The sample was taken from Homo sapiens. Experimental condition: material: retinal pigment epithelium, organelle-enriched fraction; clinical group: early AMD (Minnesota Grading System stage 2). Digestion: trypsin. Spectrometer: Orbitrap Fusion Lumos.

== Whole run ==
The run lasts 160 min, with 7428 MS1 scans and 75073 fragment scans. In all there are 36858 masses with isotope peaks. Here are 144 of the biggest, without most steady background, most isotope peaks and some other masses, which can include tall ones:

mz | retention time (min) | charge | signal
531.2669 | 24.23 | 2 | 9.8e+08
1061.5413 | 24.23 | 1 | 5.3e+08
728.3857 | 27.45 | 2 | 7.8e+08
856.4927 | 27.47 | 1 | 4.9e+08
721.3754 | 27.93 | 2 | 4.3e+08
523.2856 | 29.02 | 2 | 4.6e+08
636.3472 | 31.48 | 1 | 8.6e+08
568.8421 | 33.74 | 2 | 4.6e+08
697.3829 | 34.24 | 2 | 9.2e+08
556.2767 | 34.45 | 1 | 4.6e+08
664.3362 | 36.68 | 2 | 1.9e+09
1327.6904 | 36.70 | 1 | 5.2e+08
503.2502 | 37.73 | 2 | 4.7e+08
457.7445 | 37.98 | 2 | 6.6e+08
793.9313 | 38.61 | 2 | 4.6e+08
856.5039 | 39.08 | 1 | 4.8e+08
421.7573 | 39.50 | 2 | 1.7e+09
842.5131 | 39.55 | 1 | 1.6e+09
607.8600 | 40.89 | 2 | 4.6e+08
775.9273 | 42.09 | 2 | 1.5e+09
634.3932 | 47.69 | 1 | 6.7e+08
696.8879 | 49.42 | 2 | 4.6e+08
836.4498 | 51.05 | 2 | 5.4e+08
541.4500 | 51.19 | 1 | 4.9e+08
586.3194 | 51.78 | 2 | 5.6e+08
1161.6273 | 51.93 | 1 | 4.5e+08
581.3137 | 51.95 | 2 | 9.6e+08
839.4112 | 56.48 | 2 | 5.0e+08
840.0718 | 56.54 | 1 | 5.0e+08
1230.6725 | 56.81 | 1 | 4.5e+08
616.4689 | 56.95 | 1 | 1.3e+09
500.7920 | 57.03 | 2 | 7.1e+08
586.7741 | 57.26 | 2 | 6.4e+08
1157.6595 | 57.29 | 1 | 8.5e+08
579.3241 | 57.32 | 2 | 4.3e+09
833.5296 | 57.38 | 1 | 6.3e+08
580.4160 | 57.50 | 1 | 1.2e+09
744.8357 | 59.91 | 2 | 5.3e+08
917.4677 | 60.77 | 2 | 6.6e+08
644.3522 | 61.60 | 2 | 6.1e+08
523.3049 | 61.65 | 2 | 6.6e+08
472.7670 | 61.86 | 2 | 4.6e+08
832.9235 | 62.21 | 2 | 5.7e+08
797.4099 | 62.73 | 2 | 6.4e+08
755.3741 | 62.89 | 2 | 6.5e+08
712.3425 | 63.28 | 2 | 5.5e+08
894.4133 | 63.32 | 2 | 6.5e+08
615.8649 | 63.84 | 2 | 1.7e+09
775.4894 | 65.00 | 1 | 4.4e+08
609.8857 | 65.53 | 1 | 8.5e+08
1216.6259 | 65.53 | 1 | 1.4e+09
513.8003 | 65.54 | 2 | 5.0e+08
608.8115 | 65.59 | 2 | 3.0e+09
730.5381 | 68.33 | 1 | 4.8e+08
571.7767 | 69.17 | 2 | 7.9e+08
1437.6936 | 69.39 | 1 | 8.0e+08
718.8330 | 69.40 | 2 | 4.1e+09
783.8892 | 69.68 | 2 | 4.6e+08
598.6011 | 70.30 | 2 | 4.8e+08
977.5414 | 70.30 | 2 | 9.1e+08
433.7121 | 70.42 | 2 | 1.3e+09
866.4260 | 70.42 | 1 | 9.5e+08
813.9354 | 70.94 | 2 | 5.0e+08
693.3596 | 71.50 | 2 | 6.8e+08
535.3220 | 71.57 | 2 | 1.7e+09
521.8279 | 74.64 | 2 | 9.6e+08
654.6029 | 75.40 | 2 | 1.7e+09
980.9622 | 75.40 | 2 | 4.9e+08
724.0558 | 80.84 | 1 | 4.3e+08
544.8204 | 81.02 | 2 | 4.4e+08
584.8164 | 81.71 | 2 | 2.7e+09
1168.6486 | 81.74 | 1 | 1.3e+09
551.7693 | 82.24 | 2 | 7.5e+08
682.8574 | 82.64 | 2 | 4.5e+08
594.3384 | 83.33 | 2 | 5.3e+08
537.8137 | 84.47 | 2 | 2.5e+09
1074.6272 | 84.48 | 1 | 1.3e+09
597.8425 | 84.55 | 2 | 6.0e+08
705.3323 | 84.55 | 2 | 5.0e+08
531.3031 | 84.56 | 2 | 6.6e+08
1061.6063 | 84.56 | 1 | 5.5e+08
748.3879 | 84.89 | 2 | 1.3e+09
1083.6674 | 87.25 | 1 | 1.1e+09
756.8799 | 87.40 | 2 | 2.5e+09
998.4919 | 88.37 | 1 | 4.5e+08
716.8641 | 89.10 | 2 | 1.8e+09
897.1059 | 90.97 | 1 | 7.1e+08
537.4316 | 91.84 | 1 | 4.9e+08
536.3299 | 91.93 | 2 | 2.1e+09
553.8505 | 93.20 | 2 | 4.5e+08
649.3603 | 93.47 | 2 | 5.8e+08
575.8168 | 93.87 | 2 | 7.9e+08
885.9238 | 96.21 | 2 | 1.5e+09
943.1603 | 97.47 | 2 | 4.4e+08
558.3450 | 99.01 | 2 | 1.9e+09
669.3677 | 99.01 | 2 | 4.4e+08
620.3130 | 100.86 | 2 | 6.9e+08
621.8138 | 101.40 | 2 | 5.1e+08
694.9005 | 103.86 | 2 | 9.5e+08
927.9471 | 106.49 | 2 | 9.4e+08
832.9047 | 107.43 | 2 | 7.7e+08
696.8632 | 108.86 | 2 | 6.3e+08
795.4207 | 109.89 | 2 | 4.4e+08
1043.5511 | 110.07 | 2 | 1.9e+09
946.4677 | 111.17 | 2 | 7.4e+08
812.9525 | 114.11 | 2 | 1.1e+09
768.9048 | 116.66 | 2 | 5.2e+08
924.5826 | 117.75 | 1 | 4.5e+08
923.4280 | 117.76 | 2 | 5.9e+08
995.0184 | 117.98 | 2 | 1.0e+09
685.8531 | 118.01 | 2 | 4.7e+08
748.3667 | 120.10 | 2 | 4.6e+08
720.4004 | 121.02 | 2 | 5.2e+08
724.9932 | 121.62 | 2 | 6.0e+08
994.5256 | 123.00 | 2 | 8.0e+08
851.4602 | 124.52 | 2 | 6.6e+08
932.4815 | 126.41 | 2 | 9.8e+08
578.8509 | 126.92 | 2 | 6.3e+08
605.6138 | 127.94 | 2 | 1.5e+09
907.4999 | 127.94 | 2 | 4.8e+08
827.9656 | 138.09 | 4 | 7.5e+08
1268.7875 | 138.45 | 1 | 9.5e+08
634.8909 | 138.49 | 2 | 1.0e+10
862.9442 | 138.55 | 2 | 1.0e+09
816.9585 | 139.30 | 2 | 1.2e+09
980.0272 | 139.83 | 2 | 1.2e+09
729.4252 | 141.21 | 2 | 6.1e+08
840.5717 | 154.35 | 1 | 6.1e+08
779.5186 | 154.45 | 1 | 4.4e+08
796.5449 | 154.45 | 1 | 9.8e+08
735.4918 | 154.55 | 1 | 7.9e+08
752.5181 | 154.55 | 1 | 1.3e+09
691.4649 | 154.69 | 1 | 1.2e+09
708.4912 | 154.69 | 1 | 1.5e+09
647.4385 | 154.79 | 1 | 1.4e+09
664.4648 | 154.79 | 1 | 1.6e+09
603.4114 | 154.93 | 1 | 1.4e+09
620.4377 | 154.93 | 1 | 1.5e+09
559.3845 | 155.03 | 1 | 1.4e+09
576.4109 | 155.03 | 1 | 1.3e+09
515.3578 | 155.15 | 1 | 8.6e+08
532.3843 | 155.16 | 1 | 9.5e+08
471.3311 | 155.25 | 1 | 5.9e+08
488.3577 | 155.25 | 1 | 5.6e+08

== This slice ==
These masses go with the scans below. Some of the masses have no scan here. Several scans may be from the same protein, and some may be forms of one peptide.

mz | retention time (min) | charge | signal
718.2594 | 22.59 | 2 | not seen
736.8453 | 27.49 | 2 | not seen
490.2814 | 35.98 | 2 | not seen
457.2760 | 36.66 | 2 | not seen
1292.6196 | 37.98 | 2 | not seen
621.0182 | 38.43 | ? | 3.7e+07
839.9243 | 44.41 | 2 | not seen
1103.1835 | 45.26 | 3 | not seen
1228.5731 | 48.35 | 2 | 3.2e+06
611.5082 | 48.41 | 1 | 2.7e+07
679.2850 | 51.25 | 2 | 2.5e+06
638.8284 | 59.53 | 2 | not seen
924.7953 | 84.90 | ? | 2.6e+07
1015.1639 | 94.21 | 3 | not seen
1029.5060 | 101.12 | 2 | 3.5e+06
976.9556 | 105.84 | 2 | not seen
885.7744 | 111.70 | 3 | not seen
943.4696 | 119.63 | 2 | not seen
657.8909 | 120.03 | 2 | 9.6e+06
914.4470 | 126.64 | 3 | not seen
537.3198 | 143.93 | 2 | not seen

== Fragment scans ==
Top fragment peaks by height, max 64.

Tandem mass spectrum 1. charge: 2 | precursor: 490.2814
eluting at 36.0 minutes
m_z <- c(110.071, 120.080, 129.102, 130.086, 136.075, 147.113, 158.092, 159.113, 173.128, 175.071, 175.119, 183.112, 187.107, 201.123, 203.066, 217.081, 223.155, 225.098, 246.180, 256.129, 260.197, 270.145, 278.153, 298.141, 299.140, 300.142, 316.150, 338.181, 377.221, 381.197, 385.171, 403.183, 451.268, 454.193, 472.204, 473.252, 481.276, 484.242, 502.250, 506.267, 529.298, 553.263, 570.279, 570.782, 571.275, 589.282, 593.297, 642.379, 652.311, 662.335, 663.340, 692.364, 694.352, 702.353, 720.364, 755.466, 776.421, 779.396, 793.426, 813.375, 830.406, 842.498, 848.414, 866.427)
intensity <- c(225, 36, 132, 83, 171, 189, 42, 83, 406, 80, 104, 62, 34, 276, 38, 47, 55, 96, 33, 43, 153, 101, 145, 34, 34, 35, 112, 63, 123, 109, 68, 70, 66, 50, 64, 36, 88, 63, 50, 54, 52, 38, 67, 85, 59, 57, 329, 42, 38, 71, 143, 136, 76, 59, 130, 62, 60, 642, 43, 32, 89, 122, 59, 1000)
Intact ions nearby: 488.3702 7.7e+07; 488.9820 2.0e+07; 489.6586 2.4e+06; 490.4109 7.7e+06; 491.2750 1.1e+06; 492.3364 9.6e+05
Assigned peaks: 147.113 [y1] | 260.197 [y2] | 529.298 [y5] | 642.379 [y6] | 755.466 [y7] | 842.498 [y8] | 225.098 [b2] | 338.181 [b3] | 451.268 [b4] | 720.364 [b7] | 129.102 [y1-H2O] | 130.086 [y1-NH3] | 702.353 [b7-H2O] | 481.276 [parent-H2O^2+] | 110.071 [Imm-H]
Possible peptides:
- HSLIGPDIK, probability 0.99
Protein: Multiple PDZ domain protein (MPDZ, O75970)
Looks chimeric with: ISSVSEVMK (2+, m/z 490.26): 201.123 [b2] | 278.153 [y2] | 377.221 [y3] | 506.267 [y4] | 593.297 [y5] | 692.364 [y6] | 779.396 [y7] | 866.427 [y8]

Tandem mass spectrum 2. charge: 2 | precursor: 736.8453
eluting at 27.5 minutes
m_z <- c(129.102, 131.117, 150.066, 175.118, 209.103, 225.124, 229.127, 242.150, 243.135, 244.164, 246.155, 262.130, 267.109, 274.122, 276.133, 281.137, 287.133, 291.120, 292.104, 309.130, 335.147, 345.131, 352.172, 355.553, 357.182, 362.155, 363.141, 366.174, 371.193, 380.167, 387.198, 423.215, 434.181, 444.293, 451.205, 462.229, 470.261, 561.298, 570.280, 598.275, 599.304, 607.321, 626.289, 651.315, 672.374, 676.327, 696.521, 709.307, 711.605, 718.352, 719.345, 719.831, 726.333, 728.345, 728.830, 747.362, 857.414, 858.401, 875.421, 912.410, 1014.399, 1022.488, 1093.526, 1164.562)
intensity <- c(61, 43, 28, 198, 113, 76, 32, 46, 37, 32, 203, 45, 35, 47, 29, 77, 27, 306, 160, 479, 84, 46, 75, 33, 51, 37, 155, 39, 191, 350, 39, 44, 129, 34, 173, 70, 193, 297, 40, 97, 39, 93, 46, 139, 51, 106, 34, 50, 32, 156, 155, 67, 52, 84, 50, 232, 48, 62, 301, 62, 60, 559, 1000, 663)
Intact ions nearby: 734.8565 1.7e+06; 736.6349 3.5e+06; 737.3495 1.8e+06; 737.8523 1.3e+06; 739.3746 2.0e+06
Assigned peaks: 175.118 [y1] | 246.155 [y2] | 462.229 [y4] | 561.298 [y5] | 676.327 [y6] | 747.362 [y7] | 875.421 [y8] | 1022.488 [y9] | 1093.526 [y10] | 1164.562 [y11] | 651.315 [y12^2+] | 309.130 [b3] | 380.167 [b4] | 451.205 [b5] | 598.275 [b6] | 726.333 [b7] | 229.127 [y2-NH3] | 857.414 [y8-H2O] | 858.401 [y8-NH3] | 291.120 [b3-H2O] | 292.104 [b3-NH3] | 362.155 [b4-H2O] | 363.141 [b4-NH3] | 434.181 [b5-NH3] | 709.307 [b7-NH3] | 281.137 [a3] | 352.172 [a4] | 570.280 [a6] | 209.103 [internal-HA] | 276.133 [internal-FQ]
Possible peptides:
- GNHAAFQADVSEAR, probability 0.99
Protein: (3R)-3-hydroxyacyl-CoA dehydrogenase (HSD17B8, Q92506)

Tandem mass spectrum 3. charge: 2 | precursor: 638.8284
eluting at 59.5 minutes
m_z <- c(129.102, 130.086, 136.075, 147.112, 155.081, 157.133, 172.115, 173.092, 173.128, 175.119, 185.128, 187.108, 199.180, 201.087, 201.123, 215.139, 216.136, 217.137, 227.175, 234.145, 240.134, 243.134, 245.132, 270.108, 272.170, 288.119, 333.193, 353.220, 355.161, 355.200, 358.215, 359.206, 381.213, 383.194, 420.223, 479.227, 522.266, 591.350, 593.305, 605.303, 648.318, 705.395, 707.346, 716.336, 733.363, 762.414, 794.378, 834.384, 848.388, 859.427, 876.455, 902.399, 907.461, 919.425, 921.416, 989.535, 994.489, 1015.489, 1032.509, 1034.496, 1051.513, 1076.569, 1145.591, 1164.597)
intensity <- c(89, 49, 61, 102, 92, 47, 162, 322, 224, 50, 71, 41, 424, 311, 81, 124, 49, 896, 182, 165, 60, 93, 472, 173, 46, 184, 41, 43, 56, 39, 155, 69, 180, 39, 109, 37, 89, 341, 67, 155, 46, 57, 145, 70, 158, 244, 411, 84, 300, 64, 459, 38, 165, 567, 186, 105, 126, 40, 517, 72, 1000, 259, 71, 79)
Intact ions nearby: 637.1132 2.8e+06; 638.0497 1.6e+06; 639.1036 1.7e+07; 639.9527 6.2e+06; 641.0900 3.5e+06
Assigned peaks: 147.112 [y1] | 234.145 [y2] | 381.213 [y3] | 591.350 [y5] | 705.395 [y6] | 762.414 [y7] | 876.455 [y8] | 989.535 [y9] | 1076.569 [y10] | 201.087 [b2] | 288.119 [b3] | 129.102 [y1-H2O] | 130.086 [y1-NH3] | 216.136 [y2-H2O] | 859.427 [y8-NH3] | 270.108 [b3-H2O] | 383.194 [b4-H2O] | 173.092 [a2] | 358.215 [internal-PLF]
Possible peptides:
- AESLNGNPLFSK, probability 0.99
Protein: Ferrochelatase, mitochondrial (FECH, P22830)

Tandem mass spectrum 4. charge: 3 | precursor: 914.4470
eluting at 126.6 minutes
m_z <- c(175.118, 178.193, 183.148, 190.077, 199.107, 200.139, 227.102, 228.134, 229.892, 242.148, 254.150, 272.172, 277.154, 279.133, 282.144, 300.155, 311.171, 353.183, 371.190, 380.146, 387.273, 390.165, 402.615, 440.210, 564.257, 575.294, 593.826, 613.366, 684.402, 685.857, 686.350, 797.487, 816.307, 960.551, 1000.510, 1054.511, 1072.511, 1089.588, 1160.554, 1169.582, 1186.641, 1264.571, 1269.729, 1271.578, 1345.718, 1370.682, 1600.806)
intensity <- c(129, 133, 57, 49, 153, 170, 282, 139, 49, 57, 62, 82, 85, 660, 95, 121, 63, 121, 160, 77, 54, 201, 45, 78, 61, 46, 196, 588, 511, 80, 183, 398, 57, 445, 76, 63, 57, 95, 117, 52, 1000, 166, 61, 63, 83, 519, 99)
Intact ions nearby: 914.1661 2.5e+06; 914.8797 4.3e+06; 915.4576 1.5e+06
Assigned peaks: 175.118 [y1] | 387.273 [y3] | 613.366 [y5] | 684.402 [y6] | 797.487 [y7] | 960.551 [y8] | 1089.588 [y9] | 1186.641 [y10] | 593.826 [y10^2+] | 300.155 [b3] | 371.190 [b4] | 282.144 [b3-H2O] | 353.183 [b4-H2O] | 1072.511 [b11-H2O] | 199.107 [internal-TP] | 227.102 [internal-PE] | 242.148 [internal-GIA] | 277.154 [internal-YL] | 390.165 [internal-PEY]
Possible peptides:
- EGIAISDTTTTFC(+57.02)GTPEYLAPEVIR, probability 0.90
Protein: Serine/threonine-protein kinase Sgk3 (SGK3, Q96BR1)

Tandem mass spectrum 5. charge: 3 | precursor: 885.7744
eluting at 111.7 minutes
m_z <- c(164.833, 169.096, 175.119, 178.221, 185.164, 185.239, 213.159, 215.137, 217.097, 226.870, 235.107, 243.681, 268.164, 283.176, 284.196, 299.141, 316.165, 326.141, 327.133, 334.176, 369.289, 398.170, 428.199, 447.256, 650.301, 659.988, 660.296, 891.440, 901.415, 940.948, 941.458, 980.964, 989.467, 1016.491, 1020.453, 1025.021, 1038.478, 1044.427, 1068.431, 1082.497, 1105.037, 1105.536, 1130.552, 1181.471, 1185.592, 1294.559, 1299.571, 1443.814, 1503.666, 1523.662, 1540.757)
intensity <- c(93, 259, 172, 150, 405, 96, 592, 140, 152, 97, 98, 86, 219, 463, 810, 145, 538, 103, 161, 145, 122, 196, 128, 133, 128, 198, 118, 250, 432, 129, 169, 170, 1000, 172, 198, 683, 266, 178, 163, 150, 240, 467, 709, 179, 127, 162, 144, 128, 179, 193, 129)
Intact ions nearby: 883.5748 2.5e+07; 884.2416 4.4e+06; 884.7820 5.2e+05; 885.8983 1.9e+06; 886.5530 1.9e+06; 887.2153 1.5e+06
Assigned peaks: 901.415 [y7] | 1038.478 [y8] | 1299.571 [y10] | 650.301 [y10^2+] | 1540.757 [y12] | 891.440 [y14^2+] | 1025.021 [y17^2+] | 1105.037 [y18^2+] | 235.107 [b2] | 334.176 [b3] | 447.256 [b4] | 1020.453 [y8-H2O] | 1016.491 [y17-NH3^2+] | 217.097 [b2-H2O] | 316.165 [b3-H2O] | 268.164 [internal-PAV] | 428.199 [internal-C(+57.02)PAV] | 1105.536 [y18^2+ isotope]
Possible peptides:
- FSVIC(+57.02)PAVLQQLNFHPC(+57.02)EDRPK, probability 0.90
Protein: Metal cation symporter ZIP8 (SLC39A8, Q9C0K1)
Looks chimeric with: VLALPGKPPFLTQLHSC(+57.02)FQTMDR (3+, m/z 886.13): 175.119 [y1] | 213.159 [b2] | 284.196 [b3] | 1044.427 [y8] | 1294.559 [y10] | 1523.662 [y12]

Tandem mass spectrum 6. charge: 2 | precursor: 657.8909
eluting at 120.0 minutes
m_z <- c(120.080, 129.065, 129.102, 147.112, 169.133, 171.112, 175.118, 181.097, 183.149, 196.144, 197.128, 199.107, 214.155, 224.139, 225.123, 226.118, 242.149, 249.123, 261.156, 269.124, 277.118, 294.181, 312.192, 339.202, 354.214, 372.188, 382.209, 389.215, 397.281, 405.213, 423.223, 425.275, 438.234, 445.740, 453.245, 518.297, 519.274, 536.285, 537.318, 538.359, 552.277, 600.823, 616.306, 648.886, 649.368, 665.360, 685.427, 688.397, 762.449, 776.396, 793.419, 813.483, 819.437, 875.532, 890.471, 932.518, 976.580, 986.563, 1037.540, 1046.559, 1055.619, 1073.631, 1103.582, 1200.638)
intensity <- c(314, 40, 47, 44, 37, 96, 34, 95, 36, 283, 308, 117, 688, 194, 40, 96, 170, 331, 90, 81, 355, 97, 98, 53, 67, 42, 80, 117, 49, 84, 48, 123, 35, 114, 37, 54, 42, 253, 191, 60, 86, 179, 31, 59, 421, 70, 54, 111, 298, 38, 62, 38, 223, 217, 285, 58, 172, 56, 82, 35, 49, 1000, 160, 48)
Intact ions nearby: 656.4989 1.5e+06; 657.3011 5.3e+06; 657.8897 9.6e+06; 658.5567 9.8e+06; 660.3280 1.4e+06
Assigned peaks: 147.112 [y1] | 261.156 [y3] | 389.215 [y4] | 536.285 [y5] | 649.368 [y6] | 762.449 [y7] | 875.532 [y8] | 976.580 [y9] | 1073.631 [y10] | 537.318 [y10^2+] | 242.149 [b2] | 339.202 [b3] | 129.102 [y1-H2O] | 372.188 [y4-NH3] | 1055.619 [y10-H2O] | 224.139 [b2-H2O] | 225.123 [b2-NH3] | 423.223 [b4-NH3] | 214.155 [a2] | 648.886 [parent-H2O^2+] | 171.112 [internal-PT-CO] | 181.097 [internal-PT-H2O] | 199.107 [internal-PT] | 294.181 [internal-LPT-H2O] | 312.192 [internal-LPT] | 425.275 [internal-LPTL] | 538.359 [internal-PTLIL] | 685.427 [internal-PTLILF] | 120.080 [Imm-F]
Possible peptides:
- QLPTLILFQGGK, probability 0.99
Protein: Thioredoxin-related transmembrane protein 2 (TMX2, Q9Y320)
Looks chimeric with: IPGNIMSALLER (2+, m/z 657.36): 175.118 [y1] | 382.209 [b4] | 688.397 [y6] | 819.437 [y7] | 932.518 [y8] | 1046.559 [y9] | 1103.582 [y10] | 1200.638 [y11]

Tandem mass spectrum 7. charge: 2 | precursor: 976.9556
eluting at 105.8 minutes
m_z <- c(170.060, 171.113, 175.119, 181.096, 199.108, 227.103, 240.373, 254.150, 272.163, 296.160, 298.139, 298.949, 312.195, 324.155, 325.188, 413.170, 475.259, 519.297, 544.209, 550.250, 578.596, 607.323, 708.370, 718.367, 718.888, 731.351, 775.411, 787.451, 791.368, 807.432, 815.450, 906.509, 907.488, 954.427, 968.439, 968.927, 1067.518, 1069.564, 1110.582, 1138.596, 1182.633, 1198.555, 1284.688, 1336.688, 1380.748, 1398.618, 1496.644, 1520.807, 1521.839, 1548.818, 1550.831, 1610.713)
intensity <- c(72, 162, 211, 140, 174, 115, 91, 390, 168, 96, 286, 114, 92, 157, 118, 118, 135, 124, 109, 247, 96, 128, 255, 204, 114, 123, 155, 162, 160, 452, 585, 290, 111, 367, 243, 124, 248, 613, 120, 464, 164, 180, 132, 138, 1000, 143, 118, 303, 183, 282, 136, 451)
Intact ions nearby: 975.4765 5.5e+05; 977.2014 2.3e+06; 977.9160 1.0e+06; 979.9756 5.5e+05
Assigned peaks: 175.119 [y1] | 791.368 [y6] | 954.427 [y7] | 1067.518 [y8] | 1198.555 [y9] | 1398.618 [y11] | 1610.713 [y13] | 171.113 [b2] | 272.163 [b3] | 1496.644 [y12-NH3] | 254.150 [b3-H2O] | 325.188 [b4-H2O] | 968.439 [parent-NH3^2+] | 544.209 [internal-PDAEM]
Possible peptides:
- GLTAPDAEMLYMQEVER, probability 0.99
Protein: Tyrosine-protein phosphatase non-receptor type 21 (PTPN21, Q16825)
Looks chimeric with: RPPPAPAQPPEPEALPTIYVVTPTYAR (3+, m/z 976.86): 708.370 [y6] | 807.432 [y7] | 815.450 [b8] | 1069.564 [y9] | 1138.596 [b11] | 1380.748 [y12] | 1548.818 [b15]

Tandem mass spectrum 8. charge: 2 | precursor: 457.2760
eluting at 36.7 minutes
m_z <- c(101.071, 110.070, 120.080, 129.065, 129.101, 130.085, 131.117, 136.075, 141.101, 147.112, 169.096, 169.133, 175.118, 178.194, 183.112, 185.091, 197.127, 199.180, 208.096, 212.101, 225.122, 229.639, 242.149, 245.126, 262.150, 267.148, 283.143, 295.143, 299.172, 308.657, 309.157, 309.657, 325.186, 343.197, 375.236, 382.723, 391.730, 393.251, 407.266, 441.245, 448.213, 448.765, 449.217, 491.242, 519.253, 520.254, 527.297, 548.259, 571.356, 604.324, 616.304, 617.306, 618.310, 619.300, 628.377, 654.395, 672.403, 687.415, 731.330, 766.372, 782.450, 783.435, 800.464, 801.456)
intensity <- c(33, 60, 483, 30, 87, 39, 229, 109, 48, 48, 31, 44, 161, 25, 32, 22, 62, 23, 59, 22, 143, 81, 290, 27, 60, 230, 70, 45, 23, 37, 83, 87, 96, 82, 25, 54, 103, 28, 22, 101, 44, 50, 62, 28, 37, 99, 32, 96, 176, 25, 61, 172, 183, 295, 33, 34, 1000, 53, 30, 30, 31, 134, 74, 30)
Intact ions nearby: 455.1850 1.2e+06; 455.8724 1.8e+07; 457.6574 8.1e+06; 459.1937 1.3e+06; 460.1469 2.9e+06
Assigned peaks: 175.118 [y1] | 262.150 [y2] | 229.639 [y4^2+] | 571.356 [y5] | 672.403 [y6] | 800.464 [y7] | 242.149 [b2] | 343.197 [b3] | 245.126 [y2-NH3] | 441.245 [y4-NH3] | 654.395 [y6-H2O] | 782.450 [y7-H2O] | 783.435 [y7-NH3] | 391.730 [y7-H2O^2+] | 225.122 [b2-NH3] | 325.186 [b3-H2O] | 448.765 [parent-NH3^2+] | 169.133 [internal-PV-CO] | 197.127 [internal-PV] | 101.071 [Imm-Q]
Possible peptides:
- LQTLPVSR, probability 0.99
Protein: Man(5)GlcNAc(2)-PP-dolichol translocation protein RFT1 (RFT1, Q96AA3)

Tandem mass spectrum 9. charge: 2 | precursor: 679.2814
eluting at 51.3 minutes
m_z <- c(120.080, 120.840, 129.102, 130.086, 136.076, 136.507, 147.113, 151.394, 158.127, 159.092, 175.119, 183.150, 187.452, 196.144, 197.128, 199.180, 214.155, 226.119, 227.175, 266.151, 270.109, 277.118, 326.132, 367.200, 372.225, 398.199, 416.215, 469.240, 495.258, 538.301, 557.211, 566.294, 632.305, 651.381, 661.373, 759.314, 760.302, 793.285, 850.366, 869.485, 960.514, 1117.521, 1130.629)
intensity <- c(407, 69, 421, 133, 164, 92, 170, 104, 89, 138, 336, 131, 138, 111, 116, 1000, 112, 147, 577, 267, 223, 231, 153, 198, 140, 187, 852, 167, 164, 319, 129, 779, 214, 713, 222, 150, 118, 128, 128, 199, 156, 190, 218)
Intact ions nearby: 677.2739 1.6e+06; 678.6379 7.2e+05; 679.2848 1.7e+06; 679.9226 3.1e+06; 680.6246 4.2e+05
Assigned peaks: -
Possible peptides: no confident match

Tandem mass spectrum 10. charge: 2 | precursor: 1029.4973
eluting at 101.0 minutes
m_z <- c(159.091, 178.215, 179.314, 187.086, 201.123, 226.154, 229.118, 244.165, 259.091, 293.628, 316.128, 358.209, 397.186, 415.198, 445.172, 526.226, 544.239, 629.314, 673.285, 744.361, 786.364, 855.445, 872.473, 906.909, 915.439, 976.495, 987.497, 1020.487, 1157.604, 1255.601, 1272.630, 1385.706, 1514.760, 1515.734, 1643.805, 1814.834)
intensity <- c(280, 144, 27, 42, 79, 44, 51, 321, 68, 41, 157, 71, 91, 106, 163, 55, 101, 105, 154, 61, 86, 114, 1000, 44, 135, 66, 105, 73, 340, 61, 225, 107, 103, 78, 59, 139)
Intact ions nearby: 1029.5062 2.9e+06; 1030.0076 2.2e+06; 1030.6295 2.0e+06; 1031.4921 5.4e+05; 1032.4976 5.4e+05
Assigned peaks: 244.165 [y2] | 358.209 [y3] | 872.473 [y7] | 987.497 [y8] | 1157.604 [y10] | 1272.630 [y11] | 1385.706 [y12] | 1514.760 [y13] | 1643.805 [y14] | 915.439 [y15^2+] | 229.118 [b2] | 415.198 [b3] | 544.239 [b4] | 673.285 [b5] | 786.364 [b6] | 1814.834 [b15] | 226.154 [y2-H2O] | 855.445 [y7-NH3] | 1255.601 [y11-NH3] | 397.186 [b3-H2O] | 526.226 [b4-H2O] | 201.123 [a2] | 1020.487 [parent-H2O^2+] | 259.091 [internal-EE] | 316.128 [internal-WE] | 445.172 [internal-WEE] | 629.314 [internal-PNRFN] | 159.091 [Imm-W]
Possible peptides:
- EVWEELDGLDPNRFNPK, probability 0.99
Protein: Nucleobindin-1 (NUCB1, Q02818)

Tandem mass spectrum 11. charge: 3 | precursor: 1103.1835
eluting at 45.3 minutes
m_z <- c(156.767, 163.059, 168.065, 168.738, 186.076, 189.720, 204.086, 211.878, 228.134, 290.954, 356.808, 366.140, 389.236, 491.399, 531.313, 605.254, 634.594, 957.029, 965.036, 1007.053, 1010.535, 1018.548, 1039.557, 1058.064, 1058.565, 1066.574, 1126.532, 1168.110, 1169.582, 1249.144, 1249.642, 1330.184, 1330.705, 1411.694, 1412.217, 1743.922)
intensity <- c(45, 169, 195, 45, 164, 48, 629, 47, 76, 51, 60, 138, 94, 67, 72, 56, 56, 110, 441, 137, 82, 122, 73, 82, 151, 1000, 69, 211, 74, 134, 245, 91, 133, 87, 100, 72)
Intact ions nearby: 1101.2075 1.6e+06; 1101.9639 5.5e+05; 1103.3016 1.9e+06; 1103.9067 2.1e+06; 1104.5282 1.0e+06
Assigned peaks: -
Possible peptides: no confident match

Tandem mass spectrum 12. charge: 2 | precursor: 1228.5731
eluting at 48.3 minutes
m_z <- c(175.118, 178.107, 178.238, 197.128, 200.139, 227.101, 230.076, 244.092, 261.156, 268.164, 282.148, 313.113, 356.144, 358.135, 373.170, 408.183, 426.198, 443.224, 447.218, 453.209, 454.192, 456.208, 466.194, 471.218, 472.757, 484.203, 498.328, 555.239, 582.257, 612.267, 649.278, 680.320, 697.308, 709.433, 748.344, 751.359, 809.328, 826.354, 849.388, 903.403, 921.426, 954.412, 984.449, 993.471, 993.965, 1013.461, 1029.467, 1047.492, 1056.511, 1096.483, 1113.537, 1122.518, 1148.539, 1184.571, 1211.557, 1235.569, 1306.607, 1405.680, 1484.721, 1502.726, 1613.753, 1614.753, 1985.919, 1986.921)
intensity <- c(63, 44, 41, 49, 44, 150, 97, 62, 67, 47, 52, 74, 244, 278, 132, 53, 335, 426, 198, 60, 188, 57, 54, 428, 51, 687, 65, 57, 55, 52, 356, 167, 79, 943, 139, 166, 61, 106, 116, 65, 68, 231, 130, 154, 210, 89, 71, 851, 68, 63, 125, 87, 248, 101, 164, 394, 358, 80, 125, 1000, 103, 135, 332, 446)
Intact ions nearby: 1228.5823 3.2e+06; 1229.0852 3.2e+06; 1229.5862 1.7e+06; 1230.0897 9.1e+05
Assigned peaks: 261.156 [y2] | 447.218 [y4] | 649.278 [y6] | 748.344 [y7] | 849.388 [y8] | 1047.492 [y10] | 1148.539 [y11] | 1235.569 [y12] | 1306.607 [y13] | 1405.680 [y14] | 1502.726 [y15] | 1985.919 [y19] | 993.471 [y19^2+] | 244.092 [b3] | 358.135 [b4] | 471.218 [b5] | 697.308 [b7] | 826.354 [b8] | 954.412 [b9] | 373.170 [y3-NH3] | 1484.721 [y15-H2O] | 1613.753 [y16-NH3] | 453.209 [b5-H2O] | 454.192 [b5-NH3] | 809.328 [b8-NH3] | 443.224 [a5] | 197.128 [internal-PV] | 227.101 [internal-PE] | 230.076 [internal-DN] | 268.164 [internal-PVA] | 356.144 [internal-PEE] | 484.203 [internal-PEEQ] | 680.320 [internal-PEEQPV] | 993.965 [y19^2+ isotope] | 1614.753 [y16-NH3 isotope] | 1986.921 [y19 isotope]
Possible peptides:
- AGDNIPEEQPVASTPTTVSDGENK, probability 0.99
Protein: Thioredoxin-related transmembrane protein 2 (TMX2, Q9Y320)

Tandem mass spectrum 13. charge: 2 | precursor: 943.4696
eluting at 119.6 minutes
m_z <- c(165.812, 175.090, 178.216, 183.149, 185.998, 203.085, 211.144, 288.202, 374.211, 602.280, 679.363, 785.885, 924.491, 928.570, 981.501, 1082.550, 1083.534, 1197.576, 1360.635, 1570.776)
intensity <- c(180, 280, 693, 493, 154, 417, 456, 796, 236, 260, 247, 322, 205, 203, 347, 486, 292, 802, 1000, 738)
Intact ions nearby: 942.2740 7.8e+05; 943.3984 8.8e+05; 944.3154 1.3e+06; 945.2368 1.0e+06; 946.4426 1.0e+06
Assigned peaks: 288.202 [y2] | 981.501 [y9] | 1082.550 [y10] | 1197.576 [y11] | 1360.635 [y12] | 1570.776 [y14] | 785.885 [y14^2+] | 203.085 [b2] | 175.090 [a2] | 183.149 [internal-LP-CO] | 211.144 [internal-LP]
Possible peptides:
- AMLPLYDTGSGTIYDLR, probability 0.99
Protein: D-glucuronyl C5-epimerase (GLCE, O94923)

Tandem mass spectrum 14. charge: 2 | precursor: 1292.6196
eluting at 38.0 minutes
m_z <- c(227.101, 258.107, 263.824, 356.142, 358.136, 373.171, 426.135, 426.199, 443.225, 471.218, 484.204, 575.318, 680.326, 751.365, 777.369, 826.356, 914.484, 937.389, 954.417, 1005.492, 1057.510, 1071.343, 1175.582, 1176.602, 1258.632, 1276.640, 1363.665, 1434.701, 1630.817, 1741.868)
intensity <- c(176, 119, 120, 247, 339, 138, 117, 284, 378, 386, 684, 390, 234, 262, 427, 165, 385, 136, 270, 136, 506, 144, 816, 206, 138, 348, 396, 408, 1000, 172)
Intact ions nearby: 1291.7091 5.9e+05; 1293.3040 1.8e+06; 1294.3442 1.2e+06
Compared with scan 12, this peptide measures about 128.09 Da heavier. The peaks in common include that scan's b4, b5, b8 and b9. Shifted by that mass: scan 12's y4 to 575.318 (y5 here), y6 to 777.369 (y7 here), y10 to 1175.582 (y11 here), y11 to 1276.640 (y12 here), y12 to 1363.665 (y13 here).
Assigned peaks: 575.318 [y5] | 777.369 [y7] | 1175.582 [y11] | 1276.640 [y12] | 1363.665 [y13] | 1434.701 [y14] | 1630.817 [y16] | 1057.510 [y20^2+] | 358.136 [b4] | 471.218 [b5] | 826.356 [b8] | 954.417 [b9] | 1258.632 [y12-H2O] | 1741.868 [y17-NH3] | 937.389 [b9-NH3] | 443.225 [a5] | 227.101 [internal-PE] | 258.107 [internal-EQ] | 356.142 [internal-PEE] | 484.204 [internal-PEEQ] | 680.326 [internal-PEEQPV]
Possible peptides:
- AGDNIPEEQPVASTPTTVSDGENKK, probability 0.90
Protein: Thioredoxin-related transmembrane protein 2 (TMX2, Q9Y320)

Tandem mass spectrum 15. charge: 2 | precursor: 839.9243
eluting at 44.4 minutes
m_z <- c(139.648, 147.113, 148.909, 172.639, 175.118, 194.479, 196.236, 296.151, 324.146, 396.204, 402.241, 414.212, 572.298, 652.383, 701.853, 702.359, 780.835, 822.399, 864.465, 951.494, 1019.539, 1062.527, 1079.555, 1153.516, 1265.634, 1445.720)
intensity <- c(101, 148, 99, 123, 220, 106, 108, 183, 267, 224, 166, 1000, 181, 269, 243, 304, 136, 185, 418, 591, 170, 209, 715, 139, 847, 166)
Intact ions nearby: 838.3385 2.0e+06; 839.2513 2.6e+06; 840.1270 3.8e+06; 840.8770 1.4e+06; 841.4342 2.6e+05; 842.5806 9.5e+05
Assigned peaks: 175.118 [y1] | 402.241 [y3] | 652.383 [y5] | 864.465 [y7] | 951.494 [y8] | 1079.555 [y9] | 1265.634 [y10] | 701.853 [y11^2+] | 414.212 [b3] | 1062.527 [y9-NH3] | 396.204 [b3-H2O] | 296.151 [internal-HW-CO] | 324.146 [internal-HW] | 702.359 [y11^2+ isotope]
Possible peptides:
- LYHWQSPDIHQVR, probability 0.99
Protein: GDP-fucose protein O-fucosyltransferase 2 (POFUT2, Q9Y2G5)

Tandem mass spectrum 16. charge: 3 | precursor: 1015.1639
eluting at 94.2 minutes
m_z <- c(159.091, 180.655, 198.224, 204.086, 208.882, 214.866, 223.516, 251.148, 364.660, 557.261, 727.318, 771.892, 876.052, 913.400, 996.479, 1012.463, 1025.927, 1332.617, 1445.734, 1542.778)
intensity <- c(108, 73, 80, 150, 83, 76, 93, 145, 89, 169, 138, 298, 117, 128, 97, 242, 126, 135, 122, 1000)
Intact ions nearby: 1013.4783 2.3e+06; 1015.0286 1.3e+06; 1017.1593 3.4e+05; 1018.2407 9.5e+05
Assigned peaks: 1445.734 [y12] | 1542.778 [y13] | 771.892 [y13^2+] | 251.148 [b2] | 727.318 [b6] | 913.400 [b7] | 1012.463 [b8] | 557.261 [b9^2+] | 159.091 [Imm-W]
Possible peptides:
- HLC(+57.02)TNTWVTSTSIPIDTDEERPVMLK, probability 0.90
Protein: Inositol 1,4,5-trisphosphate-gated calcium channel ITPR2 (ITPR2, Q14571)

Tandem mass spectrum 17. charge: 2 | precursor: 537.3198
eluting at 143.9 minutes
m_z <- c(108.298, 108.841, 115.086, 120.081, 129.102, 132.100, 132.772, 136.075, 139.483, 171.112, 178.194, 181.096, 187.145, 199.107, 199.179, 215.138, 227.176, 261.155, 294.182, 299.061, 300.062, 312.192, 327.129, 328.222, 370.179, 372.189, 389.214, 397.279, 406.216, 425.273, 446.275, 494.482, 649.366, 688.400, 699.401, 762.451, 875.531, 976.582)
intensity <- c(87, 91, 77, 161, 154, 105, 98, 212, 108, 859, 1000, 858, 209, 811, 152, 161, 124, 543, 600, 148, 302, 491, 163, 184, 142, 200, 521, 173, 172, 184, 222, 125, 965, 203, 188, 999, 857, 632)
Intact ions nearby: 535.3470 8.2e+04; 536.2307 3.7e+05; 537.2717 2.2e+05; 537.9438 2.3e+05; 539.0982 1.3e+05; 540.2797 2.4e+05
Compared with scan 6, this peptide measures about 241.14 Da lighter. Recurring here: scan 6's y3, y4, y6, y7, y8 and y9.
Assigned peaks: 261.155 [y3] | 389.214 [y4] | 649.366 [y6] | 762.451 [y7] | 875.531 [y8] | 976.582 [y9] | 199.107 [b2] | 312.192 [b3] | 425.273 [b4] | 129.102 [y1-H2O] | 372.189 [y4-NH3] | 181.096 [b2-H2O] | 294.182 [b3-H2O] | 171.112 [a2] | 397.279 [a4] | 187.145 [internal-TL-CO] | 199.179 [internal-LI-CO] | 215.138 [internal-TL] | 227.176 [internal-LI] | 328.222 [internal-TLI] | 120.081 [Imm-F]
Possible peptides:
- PTLILFQGGK, probability 0.99
Protein: Thioredoxin-related transmembrane protein 2 (TMX2, Q9Y320)

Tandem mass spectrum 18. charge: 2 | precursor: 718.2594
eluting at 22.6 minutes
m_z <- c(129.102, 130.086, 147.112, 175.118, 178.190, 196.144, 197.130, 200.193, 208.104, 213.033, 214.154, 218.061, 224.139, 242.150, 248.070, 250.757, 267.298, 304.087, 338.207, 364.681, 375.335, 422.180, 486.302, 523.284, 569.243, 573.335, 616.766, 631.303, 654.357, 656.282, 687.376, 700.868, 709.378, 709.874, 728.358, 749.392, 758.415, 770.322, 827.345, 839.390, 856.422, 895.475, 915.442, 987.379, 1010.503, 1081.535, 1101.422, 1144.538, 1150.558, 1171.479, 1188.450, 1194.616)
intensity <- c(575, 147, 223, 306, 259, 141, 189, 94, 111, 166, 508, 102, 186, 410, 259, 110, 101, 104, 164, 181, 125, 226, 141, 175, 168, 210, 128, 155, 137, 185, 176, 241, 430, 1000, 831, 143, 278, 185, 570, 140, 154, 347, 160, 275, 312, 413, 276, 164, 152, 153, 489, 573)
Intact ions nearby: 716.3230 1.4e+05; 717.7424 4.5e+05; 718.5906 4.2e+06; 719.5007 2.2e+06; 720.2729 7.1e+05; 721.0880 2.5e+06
Assigned peaks: 175.118 [y1] | 422.180 [y3] | 569.243 [y4] | 656.282 [y5] | 770.322 [y6] | 827.345 [y7] | 987.379 [y8] | 1101.422 [y9] | 1188.450 [y10] | 248.070 [b2]
Possible peptides:
- SC(+57.02)SNC(+57.02)GNSFC(+57.02)SR, probability 0.99
Protein: Protrudin (ZFYVE27, Q5T4F4)

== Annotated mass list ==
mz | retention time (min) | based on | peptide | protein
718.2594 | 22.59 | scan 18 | SC(+57.02)SNC(+57.02)GNSFC(+57.02)SR | ZFYVE27
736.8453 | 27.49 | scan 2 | GNHAAFQADVSEAR | HSD17B8
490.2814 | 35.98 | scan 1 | HSLIGPDIK | MPDZ
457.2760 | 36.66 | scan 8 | LQTLPVSR | RFT1
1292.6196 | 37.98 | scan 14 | AGDNIPEEQPVASTPTTVSDGENKK | TMX2
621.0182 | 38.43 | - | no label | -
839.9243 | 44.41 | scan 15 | LYHWQSPDIHQVR | POFUT2
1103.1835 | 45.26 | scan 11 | no label | -
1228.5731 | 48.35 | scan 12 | AGDNIPEEQPVASTPTTVSDGENK | TMX2
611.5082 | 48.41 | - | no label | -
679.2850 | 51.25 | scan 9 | no label | -
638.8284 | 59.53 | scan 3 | AESLNGNPLFSK | FECH
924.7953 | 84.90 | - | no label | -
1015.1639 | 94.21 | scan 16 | HLC(+57.02)TNTWVTSTSIPIDTDEERPVMLK | ITPR2
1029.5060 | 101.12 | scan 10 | EVWEELDGLDPNRFNPK | NUCB1
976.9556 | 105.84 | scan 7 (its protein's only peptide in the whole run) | GLTAPDAEMLYMQEVER | PTPN21 (rests on one peptide)
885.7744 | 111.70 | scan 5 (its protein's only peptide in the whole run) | FSVIC(+57.02)PAVLQQLNFHPC(+57.02)EDRPK | SLC39A8 (rests on one peptide)
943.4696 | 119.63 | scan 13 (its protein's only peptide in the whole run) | AMLPLYDTGSGTIYDLR | GLCE (rests on one peptide)
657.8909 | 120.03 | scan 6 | QLPTLILFQGGK | TMX2
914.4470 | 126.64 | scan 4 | EGIAISDTTTTFC(+57.02)GTPEYLAPEVIR | SGK3
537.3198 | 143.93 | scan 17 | PTLILFQGGK | TMX2

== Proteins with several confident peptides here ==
- Scans 6, 12, 14 and 17: 4 peptides of Thioredoxin-related transmembrane protein 2 (TMX2, Q9Y320). These scans cover residues 216-227 and 270-294 of its 296 residues.